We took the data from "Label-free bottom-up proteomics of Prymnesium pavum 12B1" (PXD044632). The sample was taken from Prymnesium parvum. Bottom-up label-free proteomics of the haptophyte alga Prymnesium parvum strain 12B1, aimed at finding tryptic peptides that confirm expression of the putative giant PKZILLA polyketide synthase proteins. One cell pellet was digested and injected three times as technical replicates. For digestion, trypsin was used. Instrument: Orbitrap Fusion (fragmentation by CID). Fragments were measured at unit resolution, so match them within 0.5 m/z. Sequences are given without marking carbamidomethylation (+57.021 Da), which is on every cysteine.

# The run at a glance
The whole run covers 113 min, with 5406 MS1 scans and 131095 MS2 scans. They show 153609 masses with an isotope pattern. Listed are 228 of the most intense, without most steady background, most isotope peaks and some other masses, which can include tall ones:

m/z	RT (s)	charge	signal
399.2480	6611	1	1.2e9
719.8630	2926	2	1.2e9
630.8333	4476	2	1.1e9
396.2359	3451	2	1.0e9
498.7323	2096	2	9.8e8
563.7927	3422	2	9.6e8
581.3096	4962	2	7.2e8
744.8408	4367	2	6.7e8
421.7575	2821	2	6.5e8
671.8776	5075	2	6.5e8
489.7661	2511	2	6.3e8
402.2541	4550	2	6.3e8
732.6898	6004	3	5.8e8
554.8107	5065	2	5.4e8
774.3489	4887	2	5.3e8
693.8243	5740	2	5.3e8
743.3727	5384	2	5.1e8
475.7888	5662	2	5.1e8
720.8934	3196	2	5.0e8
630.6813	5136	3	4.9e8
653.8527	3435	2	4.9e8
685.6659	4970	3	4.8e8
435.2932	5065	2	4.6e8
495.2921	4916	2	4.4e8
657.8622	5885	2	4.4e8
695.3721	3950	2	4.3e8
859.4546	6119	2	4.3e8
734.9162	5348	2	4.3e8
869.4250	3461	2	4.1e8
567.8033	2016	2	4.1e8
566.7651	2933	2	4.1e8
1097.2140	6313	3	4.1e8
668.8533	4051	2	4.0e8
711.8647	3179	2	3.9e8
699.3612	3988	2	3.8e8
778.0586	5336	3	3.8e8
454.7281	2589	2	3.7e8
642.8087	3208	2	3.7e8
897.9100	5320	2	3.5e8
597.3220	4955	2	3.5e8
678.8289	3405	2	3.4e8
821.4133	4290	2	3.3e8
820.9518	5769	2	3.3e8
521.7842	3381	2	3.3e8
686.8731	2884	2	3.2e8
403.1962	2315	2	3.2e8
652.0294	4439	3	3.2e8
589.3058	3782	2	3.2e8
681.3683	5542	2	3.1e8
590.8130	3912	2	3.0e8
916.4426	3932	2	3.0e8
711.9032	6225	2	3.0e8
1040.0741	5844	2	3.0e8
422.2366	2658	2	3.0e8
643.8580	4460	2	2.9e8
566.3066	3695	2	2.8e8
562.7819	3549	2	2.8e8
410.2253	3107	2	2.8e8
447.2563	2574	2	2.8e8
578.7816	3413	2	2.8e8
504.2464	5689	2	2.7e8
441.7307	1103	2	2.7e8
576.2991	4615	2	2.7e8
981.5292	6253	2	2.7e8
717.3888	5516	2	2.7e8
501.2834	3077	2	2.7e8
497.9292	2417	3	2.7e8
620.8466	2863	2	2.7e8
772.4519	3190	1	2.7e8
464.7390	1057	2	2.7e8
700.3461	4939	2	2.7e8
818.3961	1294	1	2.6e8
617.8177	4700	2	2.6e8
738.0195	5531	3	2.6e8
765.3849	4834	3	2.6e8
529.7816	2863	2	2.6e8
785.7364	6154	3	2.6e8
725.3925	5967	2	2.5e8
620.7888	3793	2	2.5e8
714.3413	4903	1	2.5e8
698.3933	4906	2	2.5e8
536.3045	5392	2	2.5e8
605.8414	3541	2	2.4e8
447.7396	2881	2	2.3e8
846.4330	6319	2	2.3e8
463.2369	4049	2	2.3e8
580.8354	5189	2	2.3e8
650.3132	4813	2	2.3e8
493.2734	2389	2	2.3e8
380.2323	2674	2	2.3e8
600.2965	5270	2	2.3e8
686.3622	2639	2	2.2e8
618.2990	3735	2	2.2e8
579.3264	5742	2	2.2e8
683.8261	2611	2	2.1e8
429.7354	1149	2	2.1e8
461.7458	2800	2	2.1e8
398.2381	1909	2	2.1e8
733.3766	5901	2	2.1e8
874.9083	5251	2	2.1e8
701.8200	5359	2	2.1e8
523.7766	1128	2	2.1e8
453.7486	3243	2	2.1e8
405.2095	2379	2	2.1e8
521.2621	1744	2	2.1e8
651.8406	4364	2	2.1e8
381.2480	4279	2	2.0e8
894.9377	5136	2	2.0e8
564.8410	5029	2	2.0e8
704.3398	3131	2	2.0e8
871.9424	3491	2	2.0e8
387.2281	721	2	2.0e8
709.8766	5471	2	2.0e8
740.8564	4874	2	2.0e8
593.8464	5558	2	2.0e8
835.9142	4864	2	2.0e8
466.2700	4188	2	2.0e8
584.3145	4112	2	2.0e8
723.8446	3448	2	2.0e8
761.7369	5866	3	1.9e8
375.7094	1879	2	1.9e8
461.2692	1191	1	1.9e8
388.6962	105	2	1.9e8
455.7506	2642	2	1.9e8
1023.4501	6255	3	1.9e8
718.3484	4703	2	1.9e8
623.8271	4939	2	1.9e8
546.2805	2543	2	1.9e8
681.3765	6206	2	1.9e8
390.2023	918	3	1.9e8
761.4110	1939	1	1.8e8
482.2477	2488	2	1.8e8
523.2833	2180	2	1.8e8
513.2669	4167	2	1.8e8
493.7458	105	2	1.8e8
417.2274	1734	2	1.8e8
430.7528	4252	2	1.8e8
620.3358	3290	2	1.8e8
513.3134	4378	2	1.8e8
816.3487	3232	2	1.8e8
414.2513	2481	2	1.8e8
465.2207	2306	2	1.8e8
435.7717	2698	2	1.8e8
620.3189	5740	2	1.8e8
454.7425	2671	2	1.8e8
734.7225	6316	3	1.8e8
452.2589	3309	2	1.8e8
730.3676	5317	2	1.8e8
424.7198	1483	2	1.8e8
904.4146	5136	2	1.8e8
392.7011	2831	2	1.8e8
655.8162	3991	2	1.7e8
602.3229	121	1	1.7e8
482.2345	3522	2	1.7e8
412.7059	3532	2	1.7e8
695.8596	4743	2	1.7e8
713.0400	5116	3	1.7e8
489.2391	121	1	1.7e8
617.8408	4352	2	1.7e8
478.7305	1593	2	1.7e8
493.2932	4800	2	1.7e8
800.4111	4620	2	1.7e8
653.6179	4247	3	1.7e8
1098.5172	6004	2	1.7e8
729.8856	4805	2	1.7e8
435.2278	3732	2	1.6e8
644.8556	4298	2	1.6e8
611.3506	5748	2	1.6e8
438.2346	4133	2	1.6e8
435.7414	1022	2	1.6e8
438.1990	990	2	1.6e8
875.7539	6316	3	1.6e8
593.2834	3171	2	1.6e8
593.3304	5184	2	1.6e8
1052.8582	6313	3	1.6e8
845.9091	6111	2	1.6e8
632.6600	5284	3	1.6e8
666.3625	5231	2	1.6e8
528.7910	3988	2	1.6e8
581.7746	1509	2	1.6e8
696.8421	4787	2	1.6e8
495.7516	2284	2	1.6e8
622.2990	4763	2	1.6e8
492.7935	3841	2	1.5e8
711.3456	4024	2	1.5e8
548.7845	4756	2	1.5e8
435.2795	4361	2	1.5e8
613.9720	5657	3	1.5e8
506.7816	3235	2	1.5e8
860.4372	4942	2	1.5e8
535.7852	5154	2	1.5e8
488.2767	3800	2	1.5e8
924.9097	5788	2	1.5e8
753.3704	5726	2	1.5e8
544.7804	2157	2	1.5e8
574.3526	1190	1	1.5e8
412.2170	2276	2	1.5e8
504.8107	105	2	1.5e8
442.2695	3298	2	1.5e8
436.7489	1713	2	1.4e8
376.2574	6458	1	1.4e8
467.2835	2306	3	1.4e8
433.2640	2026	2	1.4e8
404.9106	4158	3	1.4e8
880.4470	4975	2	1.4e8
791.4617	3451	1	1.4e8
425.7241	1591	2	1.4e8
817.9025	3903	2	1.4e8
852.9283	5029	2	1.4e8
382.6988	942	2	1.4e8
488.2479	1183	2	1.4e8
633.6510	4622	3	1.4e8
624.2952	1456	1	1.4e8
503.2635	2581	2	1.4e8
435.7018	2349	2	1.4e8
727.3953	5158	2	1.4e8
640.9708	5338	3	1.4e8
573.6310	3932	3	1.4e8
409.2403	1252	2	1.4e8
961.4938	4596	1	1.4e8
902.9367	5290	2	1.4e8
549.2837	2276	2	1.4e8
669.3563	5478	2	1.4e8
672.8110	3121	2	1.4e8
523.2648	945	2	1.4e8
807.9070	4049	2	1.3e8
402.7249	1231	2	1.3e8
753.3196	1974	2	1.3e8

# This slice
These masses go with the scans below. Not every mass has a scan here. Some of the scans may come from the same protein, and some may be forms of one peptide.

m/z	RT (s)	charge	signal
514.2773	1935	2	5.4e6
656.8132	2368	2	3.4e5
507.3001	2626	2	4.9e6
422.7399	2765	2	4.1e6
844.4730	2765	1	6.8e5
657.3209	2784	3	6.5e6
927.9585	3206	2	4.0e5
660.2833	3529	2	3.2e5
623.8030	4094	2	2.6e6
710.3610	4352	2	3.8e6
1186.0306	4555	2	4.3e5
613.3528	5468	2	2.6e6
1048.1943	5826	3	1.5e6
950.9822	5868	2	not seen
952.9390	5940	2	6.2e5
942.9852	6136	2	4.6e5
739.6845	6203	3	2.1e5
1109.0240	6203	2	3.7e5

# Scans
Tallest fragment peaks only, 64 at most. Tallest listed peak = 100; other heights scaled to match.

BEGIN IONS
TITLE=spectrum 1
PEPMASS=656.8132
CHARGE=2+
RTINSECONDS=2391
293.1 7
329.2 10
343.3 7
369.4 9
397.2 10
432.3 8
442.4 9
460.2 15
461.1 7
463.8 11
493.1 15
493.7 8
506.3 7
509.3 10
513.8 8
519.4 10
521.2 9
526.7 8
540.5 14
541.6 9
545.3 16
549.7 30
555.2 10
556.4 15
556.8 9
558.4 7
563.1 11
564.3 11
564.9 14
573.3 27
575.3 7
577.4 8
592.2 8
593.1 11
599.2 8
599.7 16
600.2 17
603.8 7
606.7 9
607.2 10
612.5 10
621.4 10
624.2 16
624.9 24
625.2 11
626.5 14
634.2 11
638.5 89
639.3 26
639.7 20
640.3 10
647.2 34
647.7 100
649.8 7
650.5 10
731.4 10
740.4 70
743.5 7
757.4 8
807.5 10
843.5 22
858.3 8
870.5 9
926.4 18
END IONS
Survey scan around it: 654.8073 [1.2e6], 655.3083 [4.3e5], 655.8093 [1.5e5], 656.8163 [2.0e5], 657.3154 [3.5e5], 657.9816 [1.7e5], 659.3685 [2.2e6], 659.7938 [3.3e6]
What it could be:
1) ITGDWPHTTER	high, 99%
Protein: K Homology domain-containing protein (AB1Y20_013767, A0AB34IGE5)
Peaks accounted for: 463.8 [y7^2]; 506.3 [y4]; 555.2 [b5-18]; 573.3 [b5]; 647.7 [precursor-18^2]; 740.4 [y6]; 807.5 [b7]; 926.4 [y7]

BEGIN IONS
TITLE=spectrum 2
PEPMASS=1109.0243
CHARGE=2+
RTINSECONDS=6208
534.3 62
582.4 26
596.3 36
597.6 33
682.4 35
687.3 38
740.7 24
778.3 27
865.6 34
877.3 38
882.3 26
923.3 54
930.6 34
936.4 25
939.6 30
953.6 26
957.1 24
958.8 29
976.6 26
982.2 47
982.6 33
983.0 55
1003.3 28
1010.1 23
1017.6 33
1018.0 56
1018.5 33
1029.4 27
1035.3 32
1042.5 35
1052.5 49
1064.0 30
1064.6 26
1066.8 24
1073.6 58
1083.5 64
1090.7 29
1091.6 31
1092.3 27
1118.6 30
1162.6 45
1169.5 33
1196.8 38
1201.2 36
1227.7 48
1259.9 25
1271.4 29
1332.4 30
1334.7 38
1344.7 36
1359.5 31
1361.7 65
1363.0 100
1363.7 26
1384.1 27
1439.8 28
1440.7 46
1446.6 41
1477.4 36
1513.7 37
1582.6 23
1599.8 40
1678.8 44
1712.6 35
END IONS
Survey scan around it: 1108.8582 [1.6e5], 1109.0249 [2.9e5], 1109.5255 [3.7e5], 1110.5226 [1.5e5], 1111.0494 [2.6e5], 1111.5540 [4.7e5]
What it could be:
1) EDLFICGSVLSNSAQGFSSAK	fairly high, 90%
Protein: NADP-dependent oxidoreductase domain-containing protein (AB1Y20_007645, A0AB34IWQ3)
Peaks accounted for: 596.3 [y6]; 778.3 [b6]; 882.3 [y9]; 930.6 [y18^2]; 1003.3 [b9-18]; 1083.5 [y11]; 1196.8 [y12]; 1439.8 [y15]; 1582.6 [y16-17]; 1599.8 [y16]; 1678.8 [b16]

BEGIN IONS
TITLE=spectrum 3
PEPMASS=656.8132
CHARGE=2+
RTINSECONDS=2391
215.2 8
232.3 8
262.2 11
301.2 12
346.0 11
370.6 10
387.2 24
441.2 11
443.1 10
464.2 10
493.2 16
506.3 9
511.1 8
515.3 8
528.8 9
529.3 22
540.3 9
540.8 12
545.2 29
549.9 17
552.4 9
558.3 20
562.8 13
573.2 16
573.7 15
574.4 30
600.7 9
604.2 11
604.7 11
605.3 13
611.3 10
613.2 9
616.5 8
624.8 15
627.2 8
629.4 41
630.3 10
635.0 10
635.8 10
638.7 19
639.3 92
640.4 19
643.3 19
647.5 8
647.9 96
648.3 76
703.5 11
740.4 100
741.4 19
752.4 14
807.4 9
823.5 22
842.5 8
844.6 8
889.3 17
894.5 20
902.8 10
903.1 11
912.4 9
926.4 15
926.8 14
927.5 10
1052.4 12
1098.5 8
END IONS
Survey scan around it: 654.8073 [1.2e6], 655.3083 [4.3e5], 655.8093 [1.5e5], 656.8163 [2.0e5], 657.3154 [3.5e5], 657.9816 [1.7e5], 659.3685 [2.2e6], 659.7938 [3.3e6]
Same precursor as scan 1 and at about the same time. The peaks in common include that scan's b5, b7, y4, y6 and y7.
What it could be:
1) ITGDWPHTTER	high, 98%
Protein: K Homology domain-containing protein (AB1Y20_013767, A0AB34IGE5)
Peaks accounted for: 215.2 [b2]; 387.2 [b4]; 506.3 [y4]; 549.9 [y9^2]; 573.2 [b5]; 643.3 [y5]; 647.9 [precursor-18^2]; 740.4 [y6]; 741.4 [y6+i]; 807.4 [b7]; 926.4 [y7]; 1098.5 [y9]

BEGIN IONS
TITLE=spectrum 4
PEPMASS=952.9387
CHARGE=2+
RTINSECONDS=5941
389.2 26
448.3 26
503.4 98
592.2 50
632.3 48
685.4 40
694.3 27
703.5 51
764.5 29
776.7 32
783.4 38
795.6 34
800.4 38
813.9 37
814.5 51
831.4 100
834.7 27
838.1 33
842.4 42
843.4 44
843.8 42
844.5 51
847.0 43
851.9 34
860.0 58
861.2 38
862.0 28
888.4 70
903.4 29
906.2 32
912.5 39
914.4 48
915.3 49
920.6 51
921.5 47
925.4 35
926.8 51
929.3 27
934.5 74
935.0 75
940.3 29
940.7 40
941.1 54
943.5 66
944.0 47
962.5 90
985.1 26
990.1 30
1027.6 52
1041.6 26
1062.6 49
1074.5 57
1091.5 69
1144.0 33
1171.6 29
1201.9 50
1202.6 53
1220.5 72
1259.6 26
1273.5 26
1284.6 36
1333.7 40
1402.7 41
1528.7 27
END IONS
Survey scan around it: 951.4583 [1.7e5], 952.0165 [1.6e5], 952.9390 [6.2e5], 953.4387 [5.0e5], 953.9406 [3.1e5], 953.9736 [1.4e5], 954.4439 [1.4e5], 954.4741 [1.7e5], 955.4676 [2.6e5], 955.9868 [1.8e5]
What it could be:
1) GQWEALEEMQAENLTR	high, 99%
Protein: NADP-dependent oxidoreductase domain-containing protein (AB1Y20_007645, A0AB34IWQ3)
Peaks accounted for: 389.2 [y3]; 503.4 [y4]; 632.3 [y5]; 685.4 [b6]; 703.5 [y6]; 814.5 [b7]; 831.4 [y7]; 943.5 [b8]; 944.0 [precursor-18^2]; 962.5 [y8]; 1074.5 [b9]; 1091.5 [y9]; 1202.6 [b10]; 1220.5 [y10]; 1273.5 [b11]; 1333.7 [y11]; 1402.7 [b12]

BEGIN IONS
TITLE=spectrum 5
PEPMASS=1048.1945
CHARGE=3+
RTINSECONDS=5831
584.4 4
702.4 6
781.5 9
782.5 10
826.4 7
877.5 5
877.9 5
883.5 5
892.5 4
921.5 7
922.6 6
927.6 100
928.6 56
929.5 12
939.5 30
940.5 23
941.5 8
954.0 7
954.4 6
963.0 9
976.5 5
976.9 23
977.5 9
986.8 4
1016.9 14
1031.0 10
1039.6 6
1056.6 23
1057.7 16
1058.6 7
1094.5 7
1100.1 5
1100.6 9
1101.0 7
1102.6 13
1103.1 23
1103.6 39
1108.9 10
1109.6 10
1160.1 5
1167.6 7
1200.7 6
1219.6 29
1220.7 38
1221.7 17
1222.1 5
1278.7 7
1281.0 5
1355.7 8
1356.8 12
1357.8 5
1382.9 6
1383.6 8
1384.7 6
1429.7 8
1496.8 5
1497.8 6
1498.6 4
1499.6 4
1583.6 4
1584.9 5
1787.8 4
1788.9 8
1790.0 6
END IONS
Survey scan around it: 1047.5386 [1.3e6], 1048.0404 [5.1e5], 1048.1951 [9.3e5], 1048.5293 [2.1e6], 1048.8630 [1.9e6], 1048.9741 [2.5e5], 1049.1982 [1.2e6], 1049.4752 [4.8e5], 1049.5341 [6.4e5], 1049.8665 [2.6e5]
What it could be:
1) GTKPTVNQLPYGVGFSNYYEPQGGAASVLK	fairly high, 90%
Protein: NADP-dependent oxidoreductase domain-containing protein (AB1Y20_007645, A0AB34IWQ3)
Peaks accounted for: 584.4 [b6]; 702.4 [y8]; 826.4 [b8]; 921.5 [b9-18]; 927.6 [y10]; 928.6 [y10+i]; 939.5 [b9]; 1039.6 [y11-17]; 1056.6 [y11]; 1057.7 [y11+i]; 1102.6 [y21^2]; 1108.9 [b20^2]; 1219.6 [y12]; 1220.7 [b22^2]; 1355.7 [b13]; 1382.9 [y13]; 1383.6 [b27-18^2]; 1496.8 [y14]; 1583.6 [y15]; 1787.8 [y17]

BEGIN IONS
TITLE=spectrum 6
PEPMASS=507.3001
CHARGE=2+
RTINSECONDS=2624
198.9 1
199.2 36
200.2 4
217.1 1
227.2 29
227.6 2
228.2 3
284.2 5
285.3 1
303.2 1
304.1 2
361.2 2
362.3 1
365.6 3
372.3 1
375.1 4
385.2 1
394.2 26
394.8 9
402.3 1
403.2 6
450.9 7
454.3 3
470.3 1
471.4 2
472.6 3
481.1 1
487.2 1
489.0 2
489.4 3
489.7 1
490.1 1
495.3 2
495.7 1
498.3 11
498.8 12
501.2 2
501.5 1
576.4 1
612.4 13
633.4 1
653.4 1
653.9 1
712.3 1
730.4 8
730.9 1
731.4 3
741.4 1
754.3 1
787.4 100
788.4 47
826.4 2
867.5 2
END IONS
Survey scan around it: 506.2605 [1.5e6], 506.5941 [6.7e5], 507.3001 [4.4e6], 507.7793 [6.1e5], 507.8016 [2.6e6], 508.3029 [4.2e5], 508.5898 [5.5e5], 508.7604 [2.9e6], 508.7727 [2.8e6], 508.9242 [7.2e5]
What it could be:
1) IIGPQGSTLK	low, 50%
2) LIGPQGSTLK	low, 50%
These differ only by I and L, which have the same mass.
Protein: K Homology domain-containing protein (AB1Y20_013767, A0AB34IGE5)
Peaks accounted for, assuming the first: 199.2 [a2]; 227.2 [b2]; 284.2 [b3]; 365.6 [y7^2]; 394.2 [y8^2]; 450.9 [y9^2]; 498.3 [precursor-18^2]; 730.4 [y7]; 787.4 [y8]; 788.4 [y8+i]

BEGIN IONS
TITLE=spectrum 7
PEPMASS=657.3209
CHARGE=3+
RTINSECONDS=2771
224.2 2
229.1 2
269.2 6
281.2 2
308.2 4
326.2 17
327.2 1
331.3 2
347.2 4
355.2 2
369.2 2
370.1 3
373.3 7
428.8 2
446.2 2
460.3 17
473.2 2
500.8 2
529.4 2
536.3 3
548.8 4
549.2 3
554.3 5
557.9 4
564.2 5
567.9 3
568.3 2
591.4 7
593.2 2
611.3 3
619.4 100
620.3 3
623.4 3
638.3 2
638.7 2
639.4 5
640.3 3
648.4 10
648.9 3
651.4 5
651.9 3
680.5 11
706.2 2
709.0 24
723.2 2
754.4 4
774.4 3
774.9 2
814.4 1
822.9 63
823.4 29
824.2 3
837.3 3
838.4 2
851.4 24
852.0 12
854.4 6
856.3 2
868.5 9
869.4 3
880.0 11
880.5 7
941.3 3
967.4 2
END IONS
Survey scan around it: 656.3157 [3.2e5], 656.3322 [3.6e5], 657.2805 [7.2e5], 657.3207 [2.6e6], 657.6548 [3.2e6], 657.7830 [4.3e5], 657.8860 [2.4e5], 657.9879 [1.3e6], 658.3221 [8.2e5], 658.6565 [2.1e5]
What it could be: no confident match

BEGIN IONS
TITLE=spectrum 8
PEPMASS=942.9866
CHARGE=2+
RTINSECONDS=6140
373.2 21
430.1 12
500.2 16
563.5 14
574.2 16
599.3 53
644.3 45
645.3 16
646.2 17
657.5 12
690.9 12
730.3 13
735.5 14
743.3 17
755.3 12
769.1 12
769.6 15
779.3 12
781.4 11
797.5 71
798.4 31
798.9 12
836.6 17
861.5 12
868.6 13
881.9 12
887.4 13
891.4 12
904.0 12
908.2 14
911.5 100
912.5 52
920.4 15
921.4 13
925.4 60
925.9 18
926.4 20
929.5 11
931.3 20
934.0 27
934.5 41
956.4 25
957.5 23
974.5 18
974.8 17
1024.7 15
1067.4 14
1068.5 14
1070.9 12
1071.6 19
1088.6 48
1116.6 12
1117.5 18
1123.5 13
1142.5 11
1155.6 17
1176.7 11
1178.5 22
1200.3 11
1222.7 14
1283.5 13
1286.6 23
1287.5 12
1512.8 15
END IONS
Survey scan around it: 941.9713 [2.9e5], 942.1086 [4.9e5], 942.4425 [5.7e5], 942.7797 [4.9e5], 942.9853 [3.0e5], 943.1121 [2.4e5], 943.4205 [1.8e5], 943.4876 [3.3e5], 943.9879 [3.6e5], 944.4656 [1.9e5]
What it could be:
1) TLVSSLEMLNPTPEPTR	fairly high, 90%
Protein: Plastid lipid-associated protein/fibrillin conserved domain-containing protein (AB1Y20_017313, A0AB34JK46)
Peaks accounted for: 373.2 [y3]; 599.3 [y5]; 730.3 [b7]; 797.5 [y7]; 798.4 [y7+i]; 861.5 [b8]; 911.5 [y8]; 912.5 [y8+i]; 934.5 [precursor-18^2]; 956.4 [b9-18]; 974.5 [b9]; 1024.7 [y9]; 1071.6 [b10-17]; 1088.6 [b10]; 1155.6 [y10]; 1286.6 [b12]; 1287.5 [b12+i]; 1512.8 [b14]

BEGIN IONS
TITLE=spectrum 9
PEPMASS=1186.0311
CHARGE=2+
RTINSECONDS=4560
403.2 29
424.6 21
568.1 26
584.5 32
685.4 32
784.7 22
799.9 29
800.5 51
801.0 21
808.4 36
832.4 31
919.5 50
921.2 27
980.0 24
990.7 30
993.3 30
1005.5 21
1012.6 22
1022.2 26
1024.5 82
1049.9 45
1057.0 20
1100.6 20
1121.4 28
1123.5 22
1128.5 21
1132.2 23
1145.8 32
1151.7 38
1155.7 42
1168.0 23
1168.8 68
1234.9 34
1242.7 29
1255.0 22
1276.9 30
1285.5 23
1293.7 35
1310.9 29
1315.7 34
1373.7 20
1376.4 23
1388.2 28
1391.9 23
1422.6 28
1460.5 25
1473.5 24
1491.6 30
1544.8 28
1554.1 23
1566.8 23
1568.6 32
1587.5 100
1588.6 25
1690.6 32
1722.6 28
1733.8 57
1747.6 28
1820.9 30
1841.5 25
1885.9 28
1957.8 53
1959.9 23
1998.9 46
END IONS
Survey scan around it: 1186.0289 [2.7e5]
What it could be:
1) ANAVLDTVNSTTCGSSELDSSSR	fairly high, 90%
Protein: Phosphatidylinositol 3-kinase (AB1Y20_019225, A0AB34JR45)
Peaks accounted for: 584.5 [b6]; 685.4 [b7]; 784.7 [b8]; 1024.5 [y10]; 1285.5 [y12]; 1473.5 [y14]; 1491.6 [b15]; 1587.5 [y15]; 1588.6 [y15+i]; 1820.9 [b18]; 1885.9 [y18-17]

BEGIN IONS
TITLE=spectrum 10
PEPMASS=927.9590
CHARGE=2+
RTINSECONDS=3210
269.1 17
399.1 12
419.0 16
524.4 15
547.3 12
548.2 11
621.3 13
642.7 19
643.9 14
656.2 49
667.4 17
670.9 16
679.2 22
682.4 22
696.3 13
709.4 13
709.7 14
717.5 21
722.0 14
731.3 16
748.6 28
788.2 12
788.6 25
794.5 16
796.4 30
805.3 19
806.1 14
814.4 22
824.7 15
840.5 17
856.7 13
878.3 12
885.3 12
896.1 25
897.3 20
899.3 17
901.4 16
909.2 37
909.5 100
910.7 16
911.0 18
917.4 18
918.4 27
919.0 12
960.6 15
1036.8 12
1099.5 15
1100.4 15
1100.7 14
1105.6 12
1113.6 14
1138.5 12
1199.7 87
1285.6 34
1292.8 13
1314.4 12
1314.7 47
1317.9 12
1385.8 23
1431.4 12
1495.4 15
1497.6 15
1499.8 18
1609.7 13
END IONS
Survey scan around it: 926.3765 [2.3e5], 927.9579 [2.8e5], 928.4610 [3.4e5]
What it could be:
1) VQQNADGPQEAGTLEAVK	high, 99%
Protein: Spindle assembly abnormal protein 6 N-terminal domain-containing protein (AB1Y20_011110, A0AB34INM8)
Peaks accounted for: 524.4 [b5-17]; 656.2 [b6]; 717.5 [y7]; 788.6 [y8]; 814.4 [y16^2]; 919.0 [precursor-18^2]; 1138.5 [b11]; 1199.7 [y12]; 1314.7 [y13]; 1385.8 [y14]; 1499.8 [y15]

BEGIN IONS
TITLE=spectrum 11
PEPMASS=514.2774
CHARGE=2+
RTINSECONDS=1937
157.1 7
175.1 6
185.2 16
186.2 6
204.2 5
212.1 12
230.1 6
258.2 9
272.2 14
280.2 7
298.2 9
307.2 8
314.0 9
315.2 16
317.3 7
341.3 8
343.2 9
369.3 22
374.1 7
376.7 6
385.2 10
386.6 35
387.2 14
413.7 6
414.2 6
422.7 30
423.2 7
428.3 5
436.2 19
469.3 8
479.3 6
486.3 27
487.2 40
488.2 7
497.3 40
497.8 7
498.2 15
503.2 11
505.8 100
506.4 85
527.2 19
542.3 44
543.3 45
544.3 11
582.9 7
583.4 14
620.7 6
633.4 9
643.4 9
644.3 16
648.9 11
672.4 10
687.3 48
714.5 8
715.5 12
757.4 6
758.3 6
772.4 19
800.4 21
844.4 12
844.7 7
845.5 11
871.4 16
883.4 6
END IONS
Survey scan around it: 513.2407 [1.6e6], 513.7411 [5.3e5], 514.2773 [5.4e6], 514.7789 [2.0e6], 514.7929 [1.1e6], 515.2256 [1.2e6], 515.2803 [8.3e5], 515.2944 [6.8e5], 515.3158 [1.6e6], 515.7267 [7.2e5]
What it could be:
1) ALEATPGNVR	high, 99%
Protein: K Homology domain-containing protein (AB1Y20_013767, A0AB34IGE5)
Peaks accounted for: 175.1 [y1]; 185.2 [b2]; 314.0 [b3]; 385.2 [b4]; 428.3 [y4-17]; 486.3 [b5]; 542.3 [y5]; 583.4 [b6]; 643.4 [y6]; 714.5 [y7]

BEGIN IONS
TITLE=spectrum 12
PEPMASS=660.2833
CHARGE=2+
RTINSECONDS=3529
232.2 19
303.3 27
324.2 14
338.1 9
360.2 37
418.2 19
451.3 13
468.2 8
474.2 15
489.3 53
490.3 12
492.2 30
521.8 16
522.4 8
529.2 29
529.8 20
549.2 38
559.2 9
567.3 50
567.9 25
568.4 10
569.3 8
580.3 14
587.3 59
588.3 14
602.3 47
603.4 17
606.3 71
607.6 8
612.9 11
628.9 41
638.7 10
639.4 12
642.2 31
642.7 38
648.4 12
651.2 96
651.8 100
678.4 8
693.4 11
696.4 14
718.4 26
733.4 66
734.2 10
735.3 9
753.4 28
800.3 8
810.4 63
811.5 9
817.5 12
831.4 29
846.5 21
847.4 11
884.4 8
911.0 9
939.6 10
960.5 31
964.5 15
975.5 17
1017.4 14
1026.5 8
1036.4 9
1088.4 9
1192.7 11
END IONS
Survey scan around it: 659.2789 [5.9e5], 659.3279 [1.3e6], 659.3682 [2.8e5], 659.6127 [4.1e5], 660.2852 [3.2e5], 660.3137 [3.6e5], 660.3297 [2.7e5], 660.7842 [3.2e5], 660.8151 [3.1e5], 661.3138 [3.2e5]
What it could be:
1) EGPPEGFGMDQR	high, 99%
Protein: K Homology domain-containing protein (AB1Y20_013767, A0AB34IGE5)
Peaks accounted for: 303.3 [y2]; 418.2 [y3]; 492.2 [b5-18]; 549.2 [y4]; 567.3 [b6 or y10^2]; 606.3 [y5]; 651.2 [precursor-18^2]; 696.4 [b7-18]; 753.4 [y6]; 810.4 [y7]; 811.5 [y7+i]; 884.4 [b9-18]; 939.6 [y8]; 1017.4 [b10]; 1036.4 [y9]

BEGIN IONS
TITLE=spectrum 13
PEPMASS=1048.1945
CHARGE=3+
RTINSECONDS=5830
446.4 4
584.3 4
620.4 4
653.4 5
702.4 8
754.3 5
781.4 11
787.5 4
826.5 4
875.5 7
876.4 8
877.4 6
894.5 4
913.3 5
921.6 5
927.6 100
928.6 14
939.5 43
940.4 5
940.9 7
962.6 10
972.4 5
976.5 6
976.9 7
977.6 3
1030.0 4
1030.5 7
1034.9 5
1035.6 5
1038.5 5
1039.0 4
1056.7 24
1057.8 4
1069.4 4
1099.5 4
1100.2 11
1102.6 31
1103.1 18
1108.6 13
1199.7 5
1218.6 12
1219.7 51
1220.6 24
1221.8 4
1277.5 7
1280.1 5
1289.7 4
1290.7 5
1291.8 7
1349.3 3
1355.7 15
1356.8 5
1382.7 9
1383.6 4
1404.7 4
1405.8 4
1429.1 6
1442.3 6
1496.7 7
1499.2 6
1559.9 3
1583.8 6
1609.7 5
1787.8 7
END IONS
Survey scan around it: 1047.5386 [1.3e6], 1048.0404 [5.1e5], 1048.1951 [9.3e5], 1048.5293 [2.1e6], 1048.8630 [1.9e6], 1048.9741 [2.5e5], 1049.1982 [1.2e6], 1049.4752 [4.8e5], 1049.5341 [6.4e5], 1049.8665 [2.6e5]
Same precursor as scan 5 and at about the same time. Recurring here: scan 5's y10, y11, y12, y13, y14, y15, y17 and y21^2.
What it could be:
1) GTKPTVNQLPYGVGFSNYYEPQGGAASVLK	high, 99%
Protein: NADP-dependent oxidoreductase domain-containing protein (AB1Y20_007645, A0AB34IWQ3)
Peaks accounted for: 446.4 [y4]; 584.3 [b6]; 702.4 [y8]; 826.5 [b8]; 894.5 [y17^2]; 927.6 [y10]; 928.6 [y10+i]; 939.5 [b9]; 940.4 [b9+i]; 962.6 [b18^2]; 1038.5 [y11-18]; 1056.7 [y11]; 1057.8 [y11+i]; 1102.6 [y21^2]; 1108.6 [b20^2]; 1199.7 [b11]; 1219.7 [y12]; 1220.6 [y12+i]; 1280.1 [y24^2]; 1349.3 [b26^2]; 1355.7 [b13]; 1356.8 [b13+i]; 1382.7 [y13]; 1383.6 [y13+i]; 1442.3 [b28^2]; 1496.7 [y14]; 1559.9 [b15]; 1583.8 [y15]; 1787.8 [y17]

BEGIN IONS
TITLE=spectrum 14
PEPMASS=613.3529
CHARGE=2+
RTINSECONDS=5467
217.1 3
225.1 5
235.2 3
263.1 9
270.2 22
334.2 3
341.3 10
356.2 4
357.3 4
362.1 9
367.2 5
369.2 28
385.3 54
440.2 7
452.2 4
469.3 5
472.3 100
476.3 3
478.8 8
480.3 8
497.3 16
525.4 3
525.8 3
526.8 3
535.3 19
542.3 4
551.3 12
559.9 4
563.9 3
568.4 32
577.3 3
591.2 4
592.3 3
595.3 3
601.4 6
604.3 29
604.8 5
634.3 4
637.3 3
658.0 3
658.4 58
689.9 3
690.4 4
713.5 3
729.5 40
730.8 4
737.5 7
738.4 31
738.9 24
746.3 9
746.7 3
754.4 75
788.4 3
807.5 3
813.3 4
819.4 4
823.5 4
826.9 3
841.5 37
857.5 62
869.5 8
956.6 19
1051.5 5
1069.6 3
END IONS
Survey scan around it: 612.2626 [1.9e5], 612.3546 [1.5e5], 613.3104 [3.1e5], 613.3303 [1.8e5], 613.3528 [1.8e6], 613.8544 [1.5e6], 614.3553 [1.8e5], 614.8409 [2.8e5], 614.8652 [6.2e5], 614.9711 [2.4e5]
What it could be:
1) GVLVQAWSPLR	high, 99%
Protein: NADP-dependent oxidoreductase domain-containing protein (AB1Y20_007645, A0AB34IWQ3)
Peaks accounted for: 270.2 [b3]; 341.3 [a4]; 367.2 [y3-18]; 369.2 [b4]; 385.3 [y3]; 469.3 [a5]; 472.3 [y4]; 478.8 [y8^2]; 480.3 [b5-17]; 497.3 [b5]; 535.3 [y9^2]; 551.3 [b6-17]; 568.4 [b6]; 604.3 [precursor-18^2]; 658.4 [y5]; 729.5 [y6]; 754.4 [b7]; 823.5 [b8-18]; 841.5 [b8]; 857.5 [y7]; 956.6 [y8]; 1069.6 [y9]

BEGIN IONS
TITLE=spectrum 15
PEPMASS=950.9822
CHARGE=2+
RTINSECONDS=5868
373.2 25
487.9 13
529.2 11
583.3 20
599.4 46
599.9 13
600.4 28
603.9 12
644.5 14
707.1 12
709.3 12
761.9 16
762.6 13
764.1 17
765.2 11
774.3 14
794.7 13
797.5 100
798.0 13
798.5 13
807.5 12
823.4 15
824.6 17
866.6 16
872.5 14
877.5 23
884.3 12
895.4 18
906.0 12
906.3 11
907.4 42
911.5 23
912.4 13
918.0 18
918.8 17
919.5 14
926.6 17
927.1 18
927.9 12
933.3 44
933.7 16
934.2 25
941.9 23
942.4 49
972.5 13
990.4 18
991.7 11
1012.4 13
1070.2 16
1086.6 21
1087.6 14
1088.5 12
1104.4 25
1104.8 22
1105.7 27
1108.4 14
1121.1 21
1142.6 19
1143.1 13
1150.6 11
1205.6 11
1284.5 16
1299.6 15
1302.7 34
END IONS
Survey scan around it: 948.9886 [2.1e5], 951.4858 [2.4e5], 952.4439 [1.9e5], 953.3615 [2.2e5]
Against scan 8, the neutral mass is about 15.99 Da heavier. Shared peaks include that scan's y3, y5, y7 and y8. Moved by the same mass: scan 8's b8 to 877.5, b9 to 990.4, b10 to 1104.8, b12 to 1302.7.
What it could be:
1) TLVSSLEM[Oxidation]LNPTPEPTR	fairly high, 90%
Protein: Plastid lipid-associated protein/fibrillin conserved domain-containing protein (AB1Y20_017313, A0AB34JK46)
Peaks accounted for: 373.2 [y3]; 583.3 [b6-18]; 599.4 [y5]; 794.7 [y14^2]; 797.5 [y7]; 877.5 [b8]; 911.5 [y8]; 912.4 [y8+i]; 942.4 [precursor-18^2]; 972.5 [b9-18]; 990.4 [b9]; 1086.6 [b10-18]; 1104.8 [b10]; 1302.7 [b12]

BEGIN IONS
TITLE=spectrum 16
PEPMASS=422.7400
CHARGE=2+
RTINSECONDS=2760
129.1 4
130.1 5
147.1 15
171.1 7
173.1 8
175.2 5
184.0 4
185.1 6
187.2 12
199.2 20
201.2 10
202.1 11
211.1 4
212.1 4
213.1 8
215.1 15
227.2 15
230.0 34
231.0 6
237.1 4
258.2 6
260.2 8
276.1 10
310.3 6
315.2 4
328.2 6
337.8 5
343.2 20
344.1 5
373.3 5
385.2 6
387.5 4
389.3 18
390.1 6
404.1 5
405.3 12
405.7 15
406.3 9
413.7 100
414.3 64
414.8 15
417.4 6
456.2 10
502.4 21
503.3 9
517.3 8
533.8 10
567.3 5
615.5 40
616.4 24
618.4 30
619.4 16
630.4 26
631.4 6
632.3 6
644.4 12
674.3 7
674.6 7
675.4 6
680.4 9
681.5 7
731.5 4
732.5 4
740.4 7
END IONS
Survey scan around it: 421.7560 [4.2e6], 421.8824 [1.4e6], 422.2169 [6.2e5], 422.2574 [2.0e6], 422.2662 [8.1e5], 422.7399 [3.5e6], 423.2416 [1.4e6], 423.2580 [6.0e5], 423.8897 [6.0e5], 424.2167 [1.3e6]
What it could be:
1) NDLLIEK	high, 99%
Protein: K Homology domain-containing protein (AB1Y20_013767, A0AB34IGE5)
Peaks accounted for: 130.1 [y1-17]; 147.1 [y1]; 202.1 [a2]; 212.1 [b2-18]; 213.1 [b2-17]; 230.0 [b2]; 258.2 [y2-18]; 276.1 [y2]; 315.2 [a3]; 343.2 [b3]; 389.3 [y3]; 390.1 [y3+i]; 413.7 [precursor-18^2]; 456.2 [b4]; 502.4 [y4]; 503.3 [y4+i]; 615.5 [y5]; 680.4 [b6-18]

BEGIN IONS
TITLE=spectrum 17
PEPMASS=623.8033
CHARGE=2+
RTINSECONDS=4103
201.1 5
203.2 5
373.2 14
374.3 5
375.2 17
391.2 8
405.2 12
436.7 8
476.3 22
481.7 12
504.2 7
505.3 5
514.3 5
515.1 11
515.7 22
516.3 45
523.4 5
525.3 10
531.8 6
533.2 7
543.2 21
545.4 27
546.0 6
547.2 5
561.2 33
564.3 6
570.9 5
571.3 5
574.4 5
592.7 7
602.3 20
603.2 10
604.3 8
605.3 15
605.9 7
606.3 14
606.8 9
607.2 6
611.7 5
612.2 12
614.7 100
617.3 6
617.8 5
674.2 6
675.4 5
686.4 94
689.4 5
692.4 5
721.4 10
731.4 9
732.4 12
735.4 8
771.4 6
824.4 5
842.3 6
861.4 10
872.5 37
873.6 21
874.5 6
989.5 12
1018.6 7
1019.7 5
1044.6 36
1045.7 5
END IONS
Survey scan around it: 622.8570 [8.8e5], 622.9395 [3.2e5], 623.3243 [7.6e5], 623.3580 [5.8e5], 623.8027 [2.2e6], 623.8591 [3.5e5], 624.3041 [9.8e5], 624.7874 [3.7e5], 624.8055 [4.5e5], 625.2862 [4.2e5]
What it could be:
1) TTGDWPLATER	high, 99%
Protein: K Homology domain-containing protein (AB1Y20_013767, A0AB34IGE5)
Peaks accounted for: 203.2 [b2]; 375.2 [b4]; 405.2 [y3]; 476.3 [y4]; 543.2 [b5-18]; 561.2 [b5]; 571.3 [y5-18]; 614.7 [precursor-18^2]; 686.4 [y6]; 771.4 [b7]; 824.4 [b8-18]; 872.5 [y7]; 873.6 [y7+i]; 1044.6 [y9]; 1045.7 [y9+i]

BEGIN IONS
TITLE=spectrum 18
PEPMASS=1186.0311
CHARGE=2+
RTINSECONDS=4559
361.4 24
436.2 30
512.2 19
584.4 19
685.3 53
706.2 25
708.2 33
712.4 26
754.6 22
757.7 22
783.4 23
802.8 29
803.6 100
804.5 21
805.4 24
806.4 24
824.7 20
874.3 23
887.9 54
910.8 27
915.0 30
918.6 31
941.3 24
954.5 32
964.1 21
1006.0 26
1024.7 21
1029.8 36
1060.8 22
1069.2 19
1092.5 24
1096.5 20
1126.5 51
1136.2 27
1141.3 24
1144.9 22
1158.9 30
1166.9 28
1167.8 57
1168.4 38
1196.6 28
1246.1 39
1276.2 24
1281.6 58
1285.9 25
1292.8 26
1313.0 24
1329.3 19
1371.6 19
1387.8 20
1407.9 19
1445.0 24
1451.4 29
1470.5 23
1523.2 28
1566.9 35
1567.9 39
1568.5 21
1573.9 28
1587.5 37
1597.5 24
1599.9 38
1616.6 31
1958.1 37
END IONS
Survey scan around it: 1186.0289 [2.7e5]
The same precursor as scan 9 and at about the same time. Shared peaks include that scan's b6, b7 and y15.
What it could be:
1) ANAVLDTVNSTTCGSSELDSSSR	fairly high, 90%
Protein: Phosphatidylinositol 3-kinase (AB1Y20_019225, A0AB34JR45)
Peaks accounted for: 436.2 [y4]; 584.4 [b6]; 685.3 [b7]; 1587.5 [y15]

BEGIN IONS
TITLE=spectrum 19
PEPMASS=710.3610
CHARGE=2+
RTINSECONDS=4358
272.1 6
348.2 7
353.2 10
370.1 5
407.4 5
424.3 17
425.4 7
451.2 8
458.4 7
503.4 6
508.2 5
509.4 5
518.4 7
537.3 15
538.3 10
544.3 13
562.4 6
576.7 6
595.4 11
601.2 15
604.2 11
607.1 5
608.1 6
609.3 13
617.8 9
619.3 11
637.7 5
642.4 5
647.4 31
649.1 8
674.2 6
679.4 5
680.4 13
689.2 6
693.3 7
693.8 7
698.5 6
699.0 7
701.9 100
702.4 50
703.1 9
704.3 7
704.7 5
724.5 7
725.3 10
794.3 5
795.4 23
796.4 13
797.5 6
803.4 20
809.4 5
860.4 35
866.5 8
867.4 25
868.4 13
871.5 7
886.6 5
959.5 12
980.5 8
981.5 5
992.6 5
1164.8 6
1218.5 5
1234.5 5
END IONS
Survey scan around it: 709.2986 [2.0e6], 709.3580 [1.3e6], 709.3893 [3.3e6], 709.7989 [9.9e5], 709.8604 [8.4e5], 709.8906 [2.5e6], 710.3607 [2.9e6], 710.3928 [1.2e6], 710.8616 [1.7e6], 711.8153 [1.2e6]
What it could be:
1) QQIALAAESGFER	high, 99%
Protein: K Homology domain-containing protein (AB1Y20_013767, A0AB34IGE5)
Peaks accounted for: 353.2 [b3-17]; 370.1 [b3]; 424.3 [b4-17]; 451.2 [y3]; 508.2 [y4]; 537.3 [b5-17]; 595.4 [y5]; 679.4 [b7-17]; 724.5 [y6]; 795.4 [y7]; 796.4 [y7+i]; 866.5 [y8]

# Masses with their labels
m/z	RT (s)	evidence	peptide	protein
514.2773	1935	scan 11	ALEATPGNVR	K Homology domain-containing protein (A0AB34IGE5)
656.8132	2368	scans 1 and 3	ITGDWPHTTER	K Homology domain-containing protein (A0AB34IGE5)
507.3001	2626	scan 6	IIGPQGSTLK (I or L uncertain)	K Homology domain-containing protein (A0AB34IGE5)
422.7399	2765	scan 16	NDLLIEK	K Homology domain-containing protein (A0AB34IGE5)
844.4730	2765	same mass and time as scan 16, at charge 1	NDLLIEK	K Homology domain-containing protein (A0AB34IGE5)
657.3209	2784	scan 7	no label	-
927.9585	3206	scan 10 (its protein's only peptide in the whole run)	VQQNADGPQEAGTLEAVK	Spindle assembly abnormal protein 6 N-terminal domain-containing protein (A0AB34INM8) (rests on one peptide)
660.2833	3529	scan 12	EGPPEGFGMDQR	K Homology domain-containing protein (A0AB34IGE5)
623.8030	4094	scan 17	TTGDWPLATER	K Homology domain-containing protein (A0AB34IGE5)
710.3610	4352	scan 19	QQIALAAESGFER	K Homology domain-containing protein (A0AB34IGE5)
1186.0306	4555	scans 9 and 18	ANAVLDTVNSTTCGSSELDSSSR	Phosphatidylinositol 3-kinase (A0AB34JR45)
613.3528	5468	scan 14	GVLVQAWSPLR	NADP-dependent oxidoreductase domain-containing protein (A0AB34IWQ3)
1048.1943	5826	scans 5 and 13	GTKPTVNQLPYGVGFSNYYEPQGGAASVLK	NADP-dependent oxidoreductase domain-containing protein (A0AB34IWQ3)
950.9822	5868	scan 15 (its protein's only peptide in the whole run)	TLVSSLEM[Oxidation]LNPTPEPTR	Plastid lipid-associated protein/fibrillin conserved domain-containing protein (A0AB34JK46) (rests on one peptide)
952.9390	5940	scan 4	GQWEALEEMQAENLTR	NADP-dependent oxidoreductase domain-containing protein (A0AB34IWQ3)
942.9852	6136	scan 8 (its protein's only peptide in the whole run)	TLVSSLEMLNPTPEPTR	Plastid lipid-associated protein/fibrillin conserved domain-containing protein (A0AB34JK46) (rests on one peptide)
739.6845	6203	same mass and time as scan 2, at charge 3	EDLFICGSVLSNSAQGFSSAK	NADP-dependent oxidoreductase domain-containing protein (A0AB34IWQ3)
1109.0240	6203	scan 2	EDLFICGSVLSNSAQGFSSAK	NADP-dependent oxidoreductase domain-containing protein (A0AB34IWQ3)

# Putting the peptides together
- Scans 1, 3, 6, 11, 12, 16, 17 and 19: 7 peptides of K Homology domain-containing protein (AB1Y20_013767, A0AB34IGE5). These scans cover residues 6-16, 173-179, 185-194, 434-457, 464-473 and 511-522 of its 572 residues.
- Scans 2, 4, 5, 13 and 14: 4 peptides of NADP-dependent oxidoreductase domain-containing protein (AB1Y20_007645, A0AB34IWQ3). These scans cover residues 115-135, 174-189, 209-238 and 244-254 of its 323 residues.